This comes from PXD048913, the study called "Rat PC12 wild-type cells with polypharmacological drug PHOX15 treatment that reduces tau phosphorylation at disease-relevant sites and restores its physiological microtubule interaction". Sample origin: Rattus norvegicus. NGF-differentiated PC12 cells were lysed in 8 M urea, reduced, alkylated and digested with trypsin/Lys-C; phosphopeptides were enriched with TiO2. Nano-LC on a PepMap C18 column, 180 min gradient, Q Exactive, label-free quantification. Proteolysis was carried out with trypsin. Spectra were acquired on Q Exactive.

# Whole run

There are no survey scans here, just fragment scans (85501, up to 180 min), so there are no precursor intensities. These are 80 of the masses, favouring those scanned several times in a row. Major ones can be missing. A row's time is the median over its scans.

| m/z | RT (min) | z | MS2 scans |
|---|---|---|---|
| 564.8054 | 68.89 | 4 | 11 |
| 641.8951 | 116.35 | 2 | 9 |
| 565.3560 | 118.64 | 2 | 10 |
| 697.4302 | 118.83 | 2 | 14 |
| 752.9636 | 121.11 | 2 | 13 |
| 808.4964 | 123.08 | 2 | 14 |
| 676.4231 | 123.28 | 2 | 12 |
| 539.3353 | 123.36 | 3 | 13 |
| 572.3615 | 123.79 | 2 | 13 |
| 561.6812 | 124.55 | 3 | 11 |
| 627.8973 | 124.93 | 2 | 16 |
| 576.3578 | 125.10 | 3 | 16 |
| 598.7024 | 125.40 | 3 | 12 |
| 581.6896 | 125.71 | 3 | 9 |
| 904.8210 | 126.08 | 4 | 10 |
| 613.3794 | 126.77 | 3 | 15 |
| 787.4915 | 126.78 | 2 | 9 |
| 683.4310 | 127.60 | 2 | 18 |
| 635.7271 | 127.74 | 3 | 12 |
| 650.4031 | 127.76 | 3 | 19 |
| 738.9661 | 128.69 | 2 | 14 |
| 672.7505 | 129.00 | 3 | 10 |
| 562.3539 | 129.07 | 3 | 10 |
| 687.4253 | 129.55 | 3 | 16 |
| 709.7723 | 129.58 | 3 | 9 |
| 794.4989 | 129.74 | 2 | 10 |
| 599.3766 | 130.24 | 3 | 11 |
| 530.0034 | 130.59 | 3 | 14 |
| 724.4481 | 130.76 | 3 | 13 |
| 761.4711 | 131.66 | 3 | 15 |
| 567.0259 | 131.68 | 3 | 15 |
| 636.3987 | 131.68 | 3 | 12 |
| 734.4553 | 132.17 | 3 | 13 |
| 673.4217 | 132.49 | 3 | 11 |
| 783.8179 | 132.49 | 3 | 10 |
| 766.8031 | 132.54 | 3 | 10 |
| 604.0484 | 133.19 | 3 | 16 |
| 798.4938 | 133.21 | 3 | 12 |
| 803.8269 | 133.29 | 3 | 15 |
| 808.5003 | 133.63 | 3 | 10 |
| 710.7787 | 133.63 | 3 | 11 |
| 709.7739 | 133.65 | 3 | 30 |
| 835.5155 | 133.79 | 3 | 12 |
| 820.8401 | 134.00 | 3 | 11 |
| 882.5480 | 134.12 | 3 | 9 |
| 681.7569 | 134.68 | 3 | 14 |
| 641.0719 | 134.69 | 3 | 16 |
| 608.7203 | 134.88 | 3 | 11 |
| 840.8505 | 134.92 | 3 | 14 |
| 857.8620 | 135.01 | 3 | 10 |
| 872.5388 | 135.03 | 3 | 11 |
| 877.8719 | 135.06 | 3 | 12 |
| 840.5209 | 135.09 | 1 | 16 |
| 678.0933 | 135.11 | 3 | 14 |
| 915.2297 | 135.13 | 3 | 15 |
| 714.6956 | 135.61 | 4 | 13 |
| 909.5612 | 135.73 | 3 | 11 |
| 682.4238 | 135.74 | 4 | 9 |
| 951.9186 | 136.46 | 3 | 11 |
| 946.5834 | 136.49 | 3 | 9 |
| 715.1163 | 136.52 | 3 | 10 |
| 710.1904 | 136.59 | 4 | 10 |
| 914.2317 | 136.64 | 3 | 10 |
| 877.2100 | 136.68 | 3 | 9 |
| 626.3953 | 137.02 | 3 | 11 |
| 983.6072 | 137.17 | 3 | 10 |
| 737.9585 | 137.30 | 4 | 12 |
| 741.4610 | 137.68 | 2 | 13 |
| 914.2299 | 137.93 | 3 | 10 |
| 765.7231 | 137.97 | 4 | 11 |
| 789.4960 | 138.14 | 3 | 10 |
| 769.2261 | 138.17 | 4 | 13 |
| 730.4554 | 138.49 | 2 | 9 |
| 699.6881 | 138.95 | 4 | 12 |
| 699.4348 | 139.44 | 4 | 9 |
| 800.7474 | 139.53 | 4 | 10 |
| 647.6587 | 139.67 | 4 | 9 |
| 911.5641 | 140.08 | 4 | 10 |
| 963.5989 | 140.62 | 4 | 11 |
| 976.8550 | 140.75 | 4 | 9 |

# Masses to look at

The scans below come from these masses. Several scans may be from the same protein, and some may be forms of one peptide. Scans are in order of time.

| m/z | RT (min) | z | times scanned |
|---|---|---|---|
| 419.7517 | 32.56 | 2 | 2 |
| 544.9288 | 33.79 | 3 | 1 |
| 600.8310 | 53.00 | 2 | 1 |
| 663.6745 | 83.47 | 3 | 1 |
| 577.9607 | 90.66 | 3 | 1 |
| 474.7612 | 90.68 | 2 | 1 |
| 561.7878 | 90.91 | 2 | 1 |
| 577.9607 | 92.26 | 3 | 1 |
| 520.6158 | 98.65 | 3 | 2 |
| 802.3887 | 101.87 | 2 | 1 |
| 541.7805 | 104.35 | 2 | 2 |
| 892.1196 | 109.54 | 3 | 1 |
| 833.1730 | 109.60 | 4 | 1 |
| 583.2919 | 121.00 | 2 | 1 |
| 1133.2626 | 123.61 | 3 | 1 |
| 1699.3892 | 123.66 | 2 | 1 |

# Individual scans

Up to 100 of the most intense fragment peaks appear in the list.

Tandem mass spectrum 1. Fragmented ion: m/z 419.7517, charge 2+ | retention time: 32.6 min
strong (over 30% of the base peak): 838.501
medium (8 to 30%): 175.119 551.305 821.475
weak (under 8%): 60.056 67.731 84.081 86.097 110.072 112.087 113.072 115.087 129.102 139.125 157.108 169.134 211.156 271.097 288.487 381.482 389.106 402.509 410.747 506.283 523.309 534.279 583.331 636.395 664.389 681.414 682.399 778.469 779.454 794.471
Proposed peptide: RVGTHIR
Confidence in the match: 0.90
Source protein: Large ribosomal subunit protein eL36 (Rpl36, P39032)
Peak identities: {"86.097": "immonium L/I", "110.072": "immonium H", "112.087": "immonium R-NH3", "157.108": "y1-H2O+", "175.119": "y1+", "410.747": "p-H2O++", "523.309": "a5+", "534.279": "b5-NH3+", "551.305": "b5+", "583.331": "y5+", "636.395": "a6+", "664.389": "b6+", "682.399": "y6+", "838.501": "p+"}

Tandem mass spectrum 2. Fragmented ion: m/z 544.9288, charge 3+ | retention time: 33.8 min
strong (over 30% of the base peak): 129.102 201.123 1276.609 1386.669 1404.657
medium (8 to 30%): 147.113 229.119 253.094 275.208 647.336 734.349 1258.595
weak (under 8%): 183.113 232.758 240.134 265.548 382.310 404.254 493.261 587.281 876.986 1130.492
Proposed peptide: DLQTRDEQNEEKK
Confidence in the match: 0.90
Source protein: Myosin-10 (Myh10, Q9JLT0)
Peak identities: {"129.102": "y1-H2O+", "147.113": "y1+", "201.123": "a2+", "229.119": "b2+", "275.208": "y2+", "404.254": "y3+", "647.336": "y5+", "1258.595": "y10-H2O+", "1276.609": "y10+", "1386.669": "y11-H2O+", "1404.657": "y11+"}

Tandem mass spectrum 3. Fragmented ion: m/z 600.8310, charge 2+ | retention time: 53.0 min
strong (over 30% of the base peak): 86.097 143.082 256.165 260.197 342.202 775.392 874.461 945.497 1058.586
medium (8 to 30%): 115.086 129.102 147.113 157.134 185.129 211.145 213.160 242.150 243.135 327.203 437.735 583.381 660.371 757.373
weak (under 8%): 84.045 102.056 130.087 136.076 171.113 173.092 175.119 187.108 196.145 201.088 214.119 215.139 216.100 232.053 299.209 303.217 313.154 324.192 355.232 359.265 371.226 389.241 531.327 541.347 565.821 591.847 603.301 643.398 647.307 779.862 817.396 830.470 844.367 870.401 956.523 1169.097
Proposed peptide: AALAVDEVERK
Confidence in the match: 0.99
Source protein: Eukaryotic translation initiation factor 4 gamma 1 (Eif4g1, D3ZU13)
Peak identities: {"84.045": "immonium E-H2O", "86.097": "immonium L/I", "102.056": "immonium E", "115.086": "a2+", "129.102": "y1-H2O+", "130.087": "y1-NH3+", "143.082": "b2+", "147.113": "y1+", "157.134": "AL-CO internal", "171.113": "AV internal", "185.129": "AL internal", "256.165": "b3+", "299.209": "a4+", "303.217": "y2+", "327.203": "b4+", "355.232": "ALAV internal", "437.735": "y7++", "531.327": "y4+", "660.371": "y5+", "757.373": "y6-H2O+", "775.392": "y6+", "874.461": "y7+", "945.497": "y8+", "1058.586": "y9+"}

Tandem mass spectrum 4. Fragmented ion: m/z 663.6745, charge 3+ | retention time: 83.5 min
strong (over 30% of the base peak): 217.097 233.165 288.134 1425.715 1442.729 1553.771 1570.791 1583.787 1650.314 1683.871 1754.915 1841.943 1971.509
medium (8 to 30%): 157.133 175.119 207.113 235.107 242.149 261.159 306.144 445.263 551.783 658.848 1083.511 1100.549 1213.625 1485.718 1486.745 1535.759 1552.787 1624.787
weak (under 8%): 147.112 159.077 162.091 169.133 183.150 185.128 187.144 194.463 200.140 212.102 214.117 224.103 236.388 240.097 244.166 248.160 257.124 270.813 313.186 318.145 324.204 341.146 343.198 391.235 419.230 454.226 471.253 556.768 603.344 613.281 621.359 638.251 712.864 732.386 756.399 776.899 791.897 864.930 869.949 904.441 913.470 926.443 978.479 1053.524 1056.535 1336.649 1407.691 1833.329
Proposed peptide: FSALQQTLPVENTDNRR
Confidence in the match: 0.99
Source protein: Eukaryotic translation initiation factor 4 gamma 1 (Eif4g1, D3ZU13)
Peak identities: {"157.133": "AL-CO internal", "159.077": "SA internal", "175.119": "y1+", "185.128": "AL internal", "207.113": "a2+", "217.097": "b2-H2O+", "235.107": "b2+", "242.149": "LQ internal", "257.124": "QQ internal", "288.134": "b3-H2O+", "306.144": "b3+", "313.186": "ALQ internal", "343.198": "QTL internal", "391.235": "a4+", "419.230": "b4+", "445.263": "y3+", "471.253": "LQQT internal", "712.864": "y12-H2O++", "776.899": "y13-H2O++", "1083.511": "y9-NH3+", "1100.549": "y9+", "1213.625": "y10+", "1425.715": "y12-NH3+", "1442.729": "y12+", "1552.787": "y13-H2O+", "1553.771": "y13-NH3+", "1570.791": "y13+", "1683.871": "y14+", "1754.915": "y15+", "1841.943": "y16+"}

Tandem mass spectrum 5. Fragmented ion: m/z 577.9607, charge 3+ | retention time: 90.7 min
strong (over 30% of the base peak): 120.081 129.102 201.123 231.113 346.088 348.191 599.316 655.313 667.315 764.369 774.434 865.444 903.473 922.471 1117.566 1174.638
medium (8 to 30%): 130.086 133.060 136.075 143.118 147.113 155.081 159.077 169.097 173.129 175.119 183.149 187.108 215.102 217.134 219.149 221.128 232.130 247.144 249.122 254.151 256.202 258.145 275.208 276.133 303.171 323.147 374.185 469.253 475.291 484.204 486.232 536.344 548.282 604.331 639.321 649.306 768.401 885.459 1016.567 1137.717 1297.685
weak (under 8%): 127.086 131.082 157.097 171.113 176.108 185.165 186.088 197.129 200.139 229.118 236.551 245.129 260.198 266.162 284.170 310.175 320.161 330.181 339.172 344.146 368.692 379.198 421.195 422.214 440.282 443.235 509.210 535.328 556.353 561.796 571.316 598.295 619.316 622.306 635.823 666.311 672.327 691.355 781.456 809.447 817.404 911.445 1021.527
Proposed peptide: VDDDLGTIEGLEEAKK
Confidence in the match: 0.99
Source protein: Myosin-10 (Myh10, Q9JLT0)
Peak identities: {"129.102": "y1-H2O+", "130.086": "y1-NH3+", "147.113": "y1+", "187.108": "a2+", "215.102": "b2+", "275.208": "y2+", "443.235": "y8-H2O++", "475.291": "y4+", "604.331": "y5+", "774.434": "y7+", "885.459": "y8-H2O+", "903.473": "y8+", "1016.567": "y9+", "1174.638": "y11+"}
Apparently also in the isolation window: GQHVTGSPFQFTVGPLGEGGAHK/4 at m/z 577.79, with b2+ 186.088, y2+ 284.170, b3+ 323.147, b4+ 422.214, y5+ 469.253, y6+ 598.295, y7+ 655.313, b7+ 667.315, b8+ 764.369, y8+ 768.401, y10+ 922.471

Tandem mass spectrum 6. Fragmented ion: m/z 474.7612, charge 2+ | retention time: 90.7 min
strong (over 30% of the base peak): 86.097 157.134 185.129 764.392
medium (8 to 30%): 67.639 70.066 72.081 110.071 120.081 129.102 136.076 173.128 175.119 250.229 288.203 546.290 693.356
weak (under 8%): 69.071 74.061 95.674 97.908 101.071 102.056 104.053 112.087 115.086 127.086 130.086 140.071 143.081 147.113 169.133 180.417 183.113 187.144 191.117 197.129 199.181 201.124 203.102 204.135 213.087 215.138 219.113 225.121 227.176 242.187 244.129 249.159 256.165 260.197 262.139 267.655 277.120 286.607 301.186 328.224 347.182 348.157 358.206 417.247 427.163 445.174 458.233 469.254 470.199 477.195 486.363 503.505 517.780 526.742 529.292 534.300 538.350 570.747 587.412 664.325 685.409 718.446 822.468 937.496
Proposed peptide: ALAFEELR
Confidence in the match: 0.99
Source protein: Eukaryotic translation initiation factor 4 gamma 1 (Eif4g1, D3ZU13)
Peak identities: {"86.097": "immonium L/I", "102.056": "immonium E", "112.087": "immonium R-NH3", "120.081": "immonium F", "157.134": "a2+", "175.119": "y1+", "185.129": "b2+", "191.117": "AF-CO internal", "219.113": "AF internal", "256.165": "b3+", "277.120": "FE internal", "288.203": "y2+", "347.182": "y5++", "348.157": "AFE internal", "417.247": "y3+", "477.195": "AFEE internal", "546.290": "y4+", "693.356": "y5+", "764.392": "y6+"}

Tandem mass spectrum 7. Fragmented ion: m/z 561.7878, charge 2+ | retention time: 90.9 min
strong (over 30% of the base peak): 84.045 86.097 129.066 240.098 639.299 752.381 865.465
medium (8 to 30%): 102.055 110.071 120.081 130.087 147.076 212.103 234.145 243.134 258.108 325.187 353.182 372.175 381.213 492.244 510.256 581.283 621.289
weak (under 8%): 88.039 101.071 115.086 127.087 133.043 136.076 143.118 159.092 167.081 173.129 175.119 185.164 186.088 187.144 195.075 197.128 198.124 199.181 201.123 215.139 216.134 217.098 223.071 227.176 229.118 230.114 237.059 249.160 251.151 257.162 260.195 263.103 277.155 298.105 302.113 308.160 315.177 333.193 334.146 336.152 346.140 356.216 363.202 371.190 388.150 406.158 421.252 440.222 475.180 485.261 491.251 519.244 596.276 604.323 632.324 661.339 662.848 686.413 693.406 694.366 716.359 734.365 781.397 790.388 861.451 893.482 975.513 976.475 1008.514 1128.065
Proposed peptide: EQILEEFSK
Confidence in the match: 0.99
Source protein: Heterogeneous nuclear ribonucleoprotein Q (Syncrip, A0A0G2K9J1)
Peak identities: {"84.045": "immonium E-H2O", "86.097": "immonium L/I", "101.071": "immonium Q", "102.055": "a1+", "120.081": "immonium F", "130.087": "y1-NH3+", "199.181": "IL-CO internal", "215.139": "LE-CO internal", "216.134": "y2-H2O+", "227.176": "IL internal", "230.114": "a2+", "234.145": "y2+", "240.098": "b2-H2O+", "243.134": "LE internal", "258.108": "b2+", "353.182": "b3-H2O+", "356.216": "ILE internal", "363.202": "y3-H2O+", "371.190": "b3+", "372.175": "LEE internal", "381.213": "y3+", "388.150": "EEF-H2O internal", "406.158": "EEF internal", "485.261": "ILEE internal", "492.244": "y4-H2O+", "510.256": "y4+", "519.244": "LEEF internal", "621.289": "y5-H2O+", "639.299": "y5+", "734.365": "y6-H2O+", "752.381": "y6+", "865.465": "y7+", "975.513": "y8-H2O+"}

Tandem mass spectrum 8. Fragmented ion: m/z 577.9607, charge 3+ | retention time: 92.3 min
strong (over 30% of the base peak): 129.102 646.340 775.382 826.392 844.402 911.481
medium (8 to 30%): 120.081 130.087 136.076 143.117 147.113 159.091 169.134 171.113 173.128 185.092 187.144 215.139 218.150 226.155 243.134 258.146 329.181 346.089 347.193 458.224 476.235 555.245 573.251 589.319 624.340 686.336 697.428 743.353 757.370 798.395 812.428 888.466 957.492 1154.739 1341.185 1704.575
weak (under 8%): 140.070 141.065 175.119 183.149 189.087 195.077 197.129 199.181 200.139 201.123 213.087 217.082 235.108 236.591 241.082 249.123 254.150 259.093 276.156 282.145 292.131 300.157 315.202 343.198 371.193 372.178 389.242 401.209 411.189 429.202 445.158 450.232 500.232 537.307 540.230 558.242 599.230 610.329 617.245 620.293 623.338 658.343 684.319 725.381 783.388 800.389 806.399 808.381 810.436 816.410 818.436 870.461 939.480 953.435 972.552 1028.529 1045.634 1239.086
Proposed peptide: KVDDDLGTIEGLEEAK
Confidence in the match: 0.99
Source protein: Myosin-10 (Myh10, Q9JLT0)
Peak identities: {"129.102": "y1-H2O+", "130.087": "y1-NH3+", "143.117": "LG-CO internal", "147.113": "y1+", "171.113": "LG internal", "187.144": "TI-CO internal", "197.129": "TI-H2O internal", "200.139": "y2-H2O+", "201.123": "y2-NH3+", "215.139": "TI internal", "218.150": "y2+", "241.082": "EE-H2O internal", "243.134": "IE internal", "259.093": "EE internal", "282.145": "IEG-H2O internal", "300.157": "IEG internal", "315.202": "a3+", "329.181": "y3-H2O+", "343.198": "b3+", "346.089": "DDD internal", "347.193": "y3+", "372.178": "b7++", "445.158": "VDDD internal", "458.224": "b4+", "476.235": "y4+", "555.245": "b5-H2O+", "573.251": "b5+", "589.319": "y5+", "646.340": "y6+", "658.343": "a6+", "686.336": "b6+", "743.353": "b7+", "757.370": "y7-H2O+", "775.382": "y7+", "816.410": "a8+", "826.392": "b8-H2O+", "844.402": "b8+", "870.461": "y8-H2O+", "888.466": "y8+", "939.480": "b9-H2O+", "957.492": "b9+", "1028.529": "y10-H2O+"}

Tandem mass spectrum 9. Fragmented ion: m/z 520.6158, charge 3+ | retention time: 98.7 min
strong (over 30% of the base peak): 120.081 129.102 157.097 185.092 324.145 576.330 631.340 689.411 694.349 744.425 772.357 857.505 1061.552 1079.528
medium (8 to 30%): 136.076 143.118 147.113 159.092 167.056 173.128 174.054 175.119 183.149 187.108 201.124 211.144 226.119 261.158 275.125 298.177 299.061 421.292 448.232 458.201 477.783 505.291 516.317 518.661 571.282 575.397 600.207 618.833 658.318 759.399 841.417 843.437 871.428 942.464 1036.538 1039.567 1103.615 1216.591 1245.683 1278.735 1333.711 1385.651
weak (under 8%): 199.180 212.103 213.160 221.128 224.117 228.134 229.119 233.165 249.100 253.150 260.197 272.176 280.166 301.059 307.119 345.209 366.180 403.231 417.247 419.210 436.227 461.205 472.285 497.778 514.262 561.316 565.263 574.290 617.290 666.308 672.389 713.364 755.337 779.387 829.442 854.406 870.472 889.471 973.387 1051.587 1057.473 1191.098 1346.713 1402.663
Proposed peptide: (carb)-REELSNVLAAMRK
Confidence in the match: 0.45
Source protein: Large ribosomal subunit protein eL36 (Rpl36, P39032), if the peptide is right
Peak identities: {"129.102": "y1-H2O+", "147.113": "y1+", "253.150": "y4++", "345.209": "y6++", "458.201": "b3+", "505.291": "y4+", "571.282": "b4+", "576.330": "y5+", "658.318": "b5+", "672.389": "y6-NH3+", "689.411": "y6+", "755.337": "b6-NH3+", "772.357": "b6+", "843.437": "a7+", "854.406": "b7-NH3+", "871.428": "b7+"}

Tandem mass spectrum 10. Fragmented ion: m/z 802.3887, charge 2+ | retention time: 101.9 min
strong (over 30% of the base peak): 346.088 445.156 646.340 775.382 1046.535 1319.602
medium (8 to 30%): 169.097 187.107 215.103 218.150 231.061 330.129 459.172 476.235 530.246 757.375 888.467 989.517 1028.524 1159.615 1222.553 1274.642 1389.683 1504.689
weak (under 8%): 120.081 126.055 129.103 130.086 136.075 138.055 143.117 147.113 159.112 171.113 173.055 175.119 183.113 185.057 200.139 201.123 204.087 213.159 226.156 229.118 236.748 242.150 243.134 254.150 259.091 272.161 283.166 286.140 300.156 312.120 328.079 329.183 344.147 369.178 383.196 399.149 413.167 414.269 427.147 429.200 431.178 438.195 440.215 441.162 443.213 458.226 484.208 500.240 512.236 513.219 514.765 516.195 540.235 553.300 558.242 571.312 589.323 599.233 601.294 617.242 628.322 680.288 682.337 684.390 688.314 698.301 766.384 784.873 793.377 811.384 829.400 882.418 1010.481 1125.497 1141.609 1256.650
Compared with scan 5, the neutral mass is about 128.10 Da lighter. The peaks in common include that scan's b2+ and y1+. Moved by the same mass: that scan's y5+ to 476.235 (y4+ here), y7+ to 646.340 (y6+ here), y8+ to 775.382 (y7+ here), y9+ to 888.467 (y8+ here), y11+ to 1046.535 (y10+ here).
Proposed peptide: VDDDLGTIEGLEEAK
Confidence in the match: 0.99
Source protein: Myosin-10 (Myh10, Q9JLT0)
Peak identities: {"129.103": "y1-H2O+", "130.086": "y1-NH3+", "143.117": "LG-CO internal", "147.113": "y1+", "171.113": "LG internal", "187.107": "a2+", "200.139": "y2-H2O+", "201.123": "y2-NH3+", "215.103": "b2+", "218.150": "y2+", "229.118": "DL internal", "231.061": "DD internal", "243.134": "IE internal", "254.150": "LGT-H2O internal", "259.091": "EE internal", "272.161": "LGT internal", "286.140": "DLG internal", "300.156": "IEG internal", "312.120": "b3-H2O+", "329.183": "y3-H2O+", "330.129": "b3+", "344.147": "DDL internal", "346.088": "DDD internal", "427.147": "b4-H2O+", "429.200": "EGLE internal", "443.213": "LEEA internal", "445.156": "b4+", "458.226": "y4-H2O+", "459.172": "DDDL internal", "476.235": "y4+", "514.765": "y10-H2O++", "530.246": "a5+", "540.235": "b5-H2O+", "558.242": "b5+", "571.312": "y5-H2O+", "589.323": "y5+", "628.322": "y6-H2O+", "646.340": "y6+", "698.301": "b7-H2O+", "757.375": "y7-H2O+", "775.382": "y7+", "793.377": "p-H2O++", "811.384": "b8-H2O+", "829.400": "b8+", "888.467": "y8+", "989.517": "y9+", "1028.524": "y10-H2O+", "1046.535": "y10+", "1141.609": "y11-H2O+", "1159.615": "y11+", "1256.650": "y12-H2O+", "1274.642": "y12+", "1389.683": "y13+", "1504.689": "y14+"}

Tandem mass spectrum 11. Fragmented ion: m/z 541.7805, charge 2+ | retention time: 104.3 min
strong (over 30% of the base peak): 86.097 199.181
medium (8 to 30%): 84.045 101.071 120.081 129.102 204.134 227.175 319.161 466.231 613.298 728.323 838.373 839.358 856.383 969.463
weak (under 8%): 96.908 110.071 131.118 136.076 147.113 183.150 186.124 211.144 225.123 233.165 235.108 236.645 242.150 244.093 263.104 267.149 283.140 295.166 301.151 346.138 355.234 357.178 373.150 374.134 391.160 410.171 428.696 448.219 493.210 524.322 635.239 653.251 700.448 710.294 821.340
Proposed peptide: LLDPPDPMGK
Confidence in the match: 0.90
Source protein: Death-associated protein kinase 1 (Dapk1, A0A0G2K5V8)
Peak identities: {"86.097": "immonium L/I", "129.102": "y1-H2O+", "147.113": "y1+", "186.124": "y2-H2O+", "199.181": "a2+", "204.134": "y2+", "227.175": "b2+", "428.696": "y8++", "838.373": "y8-H2O+", "839.358": "y8-NH3+", "856.383": "y8+", "969.463": "y9+"}

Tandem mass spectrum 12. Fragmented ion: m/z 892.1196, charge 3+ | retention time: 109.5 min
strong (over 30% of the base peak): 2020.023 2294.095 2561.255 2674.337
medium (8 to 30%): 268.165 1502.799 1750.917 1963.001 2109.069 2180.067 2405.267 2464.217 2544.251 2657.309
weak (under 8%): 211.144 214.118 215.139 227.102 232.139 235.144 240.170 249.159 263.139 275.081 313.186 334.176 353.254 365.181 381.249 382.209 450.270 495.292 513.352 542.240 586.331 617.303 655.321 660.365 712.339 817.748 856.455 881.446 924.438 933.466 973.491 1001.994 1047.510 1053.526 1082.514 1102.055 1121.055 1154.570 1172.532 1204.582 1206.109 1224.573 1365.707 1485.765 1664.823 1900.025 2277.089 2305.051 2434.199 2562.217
Proposed peptide: LPGINC(cam)GPDFTPSFANLGRPTLSSR
Confidence in the match: 0.99
Source protein: Eukaryotic translation initiation factor 4 gamma 1 (Eif4g1, D3ZU13)
Peak identities: {"211.144": "b2+", "215.139": "TL internal", "240.170": "a3+", "268.165": "b3+", "275.081": "NC(cam) internal", "353.254": "a4+", "381.249": "b4+", "382.209": "PGIN internal", "495.292": "b5+", "542.240": "PGINC(cam) internal", "586.331": "y11++", "655.321": "b6+", "660.365": "y6+", "712.339": "b7+", "856.455": "y8-NH3+", "933.466": "y17++", "973.491": "y18-NH3++", "1001.994": "y19-NH3++", "1047.510": "b20-H2O++", "1154.570": "b22-H2O++", "1172.532": "b11+", "1485.765": "y14-NH3+", "1502.799": "y14+", "1750.917": "y16+", "1963.001": "y18+", "2020.023": "y19+", "2180.067": "y20+", "2277.089": "y21-NH3+", "2294.095": "y21+", "2464.217": "y23+", "2544.251": "y24-NH3+", "2561.255": "y24+", "2674.337": "p+"}

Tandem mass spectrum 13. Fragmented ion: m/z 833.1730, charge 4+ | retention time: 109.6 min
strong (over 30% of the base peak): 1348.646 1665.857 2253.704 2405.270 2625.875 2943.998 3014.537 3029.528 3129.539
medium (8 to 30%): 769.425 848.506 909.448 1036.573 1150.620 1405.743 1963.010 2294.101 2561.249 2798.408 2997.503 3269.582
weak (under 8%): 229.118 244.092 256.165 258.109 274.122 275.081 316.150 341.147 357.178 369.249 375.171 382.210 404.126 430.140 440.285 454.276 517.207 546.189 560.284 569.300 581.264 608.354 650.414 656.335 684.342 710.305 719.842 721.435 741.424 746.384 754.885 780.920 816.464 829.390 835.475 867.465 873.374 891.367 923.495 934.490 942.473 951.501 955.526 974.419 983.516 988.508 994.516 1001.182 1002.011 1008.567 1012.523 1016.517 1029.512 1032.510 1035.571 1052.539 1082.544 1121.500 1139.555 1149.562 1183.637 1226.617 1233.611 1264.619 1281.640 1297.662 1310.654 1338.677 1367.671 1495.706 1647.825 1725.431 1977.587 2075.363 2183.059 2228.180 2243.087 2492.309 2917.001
Against scan 12, this peptide measures about 655.33 Da heavier. Shared peaks include that scan's y18+, y21+ and y24+. Moved by the same mass: scan 12's b3+ to 923.495 (b9+ here), b4+ to 1036.573 (b10+ here), b5+ to 1150.620 (b11+ here), b6+ to 1310.654 (b12+ here), b7+ to 1367.671 (b13+ here).
Proposed peptide: SLDPSRLPGINC(cam)GPDFTPSFANLGRPTLSSR
Confidence in the match: 0.90
Source protein: Eukaryotic translation initiation factor 4 gamma 1 (Eif4g1, D3ZU13)
Peak identities: {"316.150": "b3+", "382.210": "PGIN internal", "430.140": "C(cam)GPD internal", "454.276": "PSRL internal", "608.354": "PSRLPG internal", "656.335": "b6+", "684.342": "b13++", "741.424": "a7+", "769.425": "b7+", "816.464": "y7+", "867.465": "y16-NH3++", "923.495": "b9+", "994.516": "b28+++", "1002.011": "y19-NH3++", "1036.573": "b10+", "1052.539": "b30+++", "1150.620": "b11+", "1310.654": "b12+", "1367.671": "b13+", "1405.743": "y13+", "1963.010": "y18+", "2294.101": "y21+", "2561.249": "y24+", "2997.503": "y28-NH3+", "3014.537": "y28+", "3129.539": "y29+"}

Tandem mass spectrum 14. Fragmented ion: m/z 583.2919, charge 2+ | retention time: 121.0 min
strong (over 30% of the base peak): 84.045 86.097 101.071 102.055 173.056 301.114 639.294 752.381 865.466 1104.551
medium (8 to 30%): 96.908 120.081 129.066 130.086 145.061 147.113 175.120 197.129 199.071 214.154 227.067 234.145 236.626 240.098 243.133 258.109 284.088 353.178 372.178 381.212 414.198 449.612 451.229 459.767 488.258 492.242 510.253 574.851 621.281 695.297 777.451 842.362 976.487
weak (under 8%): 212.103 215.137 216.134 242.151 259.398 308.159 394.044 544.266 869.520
Compared with scan 7, the neutral mass is about 43.01 Da heavier. Recurring here: that scan's y2+, y3+, y4+, y5+, y6+ and y7+. Moved by the same mass: that scan's b2+ to 301.114, b3+ to 414.198.
Proposed peptide: (carb)-EQILEEFSK
Confidence in the match: 0.90
Source protein: Heterogeneous nuclear ribonucleoprotein Q (Syncrip, A0A0G2K9J1)
Peak identities: {"84.045": "immonium E-H2O", "86.097": "immonium L/I", "101.071": "immonium Q", "102.055": "immonium E", "120.081": "immonium F", "130.086": "y1-NH3+", "145.061": "a1+", "147.113": "y1+", "173.056": "b1+", "214.154": "QI-CO internal", "215.137": "LE-CO internal", "216.134": "y2-H2O+", "234.145": "y2+", "242.151": "QI internal", "243.133": "LE internal", "284.088": "b2-NH3+", "301.114": "b2+", "372.178": "LEE internal", "381.212": "y3+", "414.198": "b3+", "488.258": "y8-H2O++", "492.242": "y4-H2O+", "510.253": "y4+", "621.281": "y5-H2O+", "639.294": "y5+", "752.381": "y6+", "865.466": "y7+", "976.487": "y8-NH3+"}

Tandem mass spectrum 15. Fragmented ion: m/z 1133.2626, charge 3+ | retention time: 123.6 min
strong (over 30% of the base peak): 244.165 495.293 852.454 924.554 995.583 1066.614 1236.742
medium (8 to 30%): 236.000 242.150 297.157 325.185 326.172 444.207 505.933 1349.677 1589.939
Proposed peptide: GGEDLPLDSTPVPAQLSQNLEVAAAPQVAVSVPK
Confidence in the match: 0.60
Source protein: Eukaryotic translation initiation factor 4 gamma 1 (Eif4g1, D3ZU13), if the peptide is right
Peak identities: {"242.150": "QL internal", "244.165": "y2+", "297.157": "PAQ internal", "325.185": "PQV internal", "326.172": "DLP internal", "495.293": "PQVAV internal", "852.454": "y17-NH3++", "924.554": "y9+", "995.583": "y10+", "1066.614": "y11+", "1236.742": "y13+", "1349.677": "b14+"}

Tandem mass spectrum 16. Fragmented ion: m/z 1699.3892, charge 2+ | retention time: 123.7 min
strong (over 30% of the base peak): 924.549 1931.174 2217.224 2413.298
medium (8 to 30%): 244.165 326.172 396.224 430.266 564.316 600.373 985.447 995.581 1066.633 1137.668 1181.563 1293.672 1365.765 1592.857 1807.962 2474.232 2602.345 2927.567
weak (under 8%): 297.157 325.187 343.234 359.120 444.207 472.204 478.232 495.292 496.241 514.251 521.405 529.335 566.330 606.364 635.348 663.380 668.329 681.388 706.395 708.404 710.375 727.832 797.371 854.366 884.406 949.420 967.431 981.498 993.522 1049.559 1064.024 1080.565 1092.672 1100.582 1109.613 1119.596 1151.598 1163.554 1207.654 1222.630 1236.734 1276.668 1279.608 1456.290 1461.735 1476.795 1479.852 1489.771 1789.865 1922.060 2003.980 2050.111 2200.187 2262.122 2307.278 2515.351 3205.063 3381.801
Proposed peptide: GGEDLPLDSTPVPAQLSQNLEVAAAPQVAVSVPK
Confidence in the match: 0.99
Source protein: Eukaryotic translation initiation factor 4 gamma 1 (Eif4g1, D3ZU13)
Peak identities: {"244.165": "y2+", "297.157": "PAQ internal", "325.187": "PQV internal", "326.172": "DLP internal", "343.234": "y3+", "359.120": "b4+", "396.224": "VPAQ internal", "430.266": "y4+", "444.207": "a5+", "472.204": "b5+", "495.292": "PQVAV internal", "514.251": "PLDST internal", "529.335": "y5+", "600.373": "y6+", "606.364": "PVPAQL internal", "797.371": "b8+", "884.406": "b9+", "924.549": "y9+", "967.431": "b10-H2O+", "985.447": "b10+", "995.581": "y10+", "1066.633": "y11+", "1137.668": "y12+", "1163.554": "b12-H2O+", "1181.563": "b12+", "1236.734": "y13+", "1365.765": "y14+", "2200.187": "y22-NH3+", "2217.224": "y22+", "2474.232": "b25+"}

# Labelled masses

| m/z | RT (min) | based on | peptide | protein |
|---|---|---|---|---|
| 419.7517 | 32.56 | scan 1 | RVGTHIR | Rpl36 |
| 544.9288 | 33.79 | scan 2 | DLQTRDEQNEEKK | Myh10 |
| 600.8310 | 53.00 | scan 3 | AALAVDEVERK | Eif4g1 |
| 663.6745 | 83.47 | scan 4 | FSALQQTLPVENTDNRR | Eif4g1 |
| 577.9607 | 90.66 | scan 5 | VDDDLGTIEGLEEAKK | Myh10 |
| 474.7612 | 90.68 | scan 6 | ALAFEELR | Eif4g1 |
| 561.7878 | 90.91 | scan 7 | EQILEEFSK | Syncrip |
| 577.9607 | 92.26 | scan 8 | KVDDDLGTIEGLEEAK | Myh10 |
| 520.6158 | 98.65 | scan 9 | (carb)-REELSNVLAAMRK (only a guess) | Rpl36, if the peptide is right |
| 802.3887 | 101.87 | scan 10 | VDDDLGTIEGLEEAK | Myh10 |
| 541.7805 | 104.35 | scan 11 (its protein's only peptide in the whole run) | LLDPPDPMGK | Dapk1 (rests on one peptide) |
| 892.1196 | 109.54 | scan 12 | LPGINC(cam)GPDFTPSFANLGRPTLSSR | Eif4g1 |
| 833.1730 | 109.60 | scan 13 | SLDPSRLPGINC(cam)GPDFTPSFANLGRPTLSSR | Eif4g1 |
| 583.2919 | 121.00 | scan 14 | (carb)-EQILEEFSK | Syncrip |
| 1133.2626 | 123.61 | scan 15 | GGEDLPLDSTPVPAQLSQNLEVAAAPQVAVSVPK (uncertain) | Eif4g1, if the peptide is right |
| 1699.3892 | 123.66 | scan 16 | GGEDLPLDSTPVPAQLSQNLEVAAAPQVAVSVPK | Eif4g1 |

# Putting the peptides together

- Scans 2, 5, 8 and 10: 4 peptides of Myosin-10 (Myh10, Q9JLT0). These scans cover residues 1379-1395 and 1579-1591 of its 1976 residues.
- Scans 3, 4, 6, 12, 13 and 16: 6 peptides of Eukaryotic translation initiation factor 4 gamma 1 (Eif4g1, D3ZU13). These scans cover residues 482-515, 653-683, 1124-1140, 1234-1244 and 1436-1443 of its 1599 residues. Scan 15 may belong here too.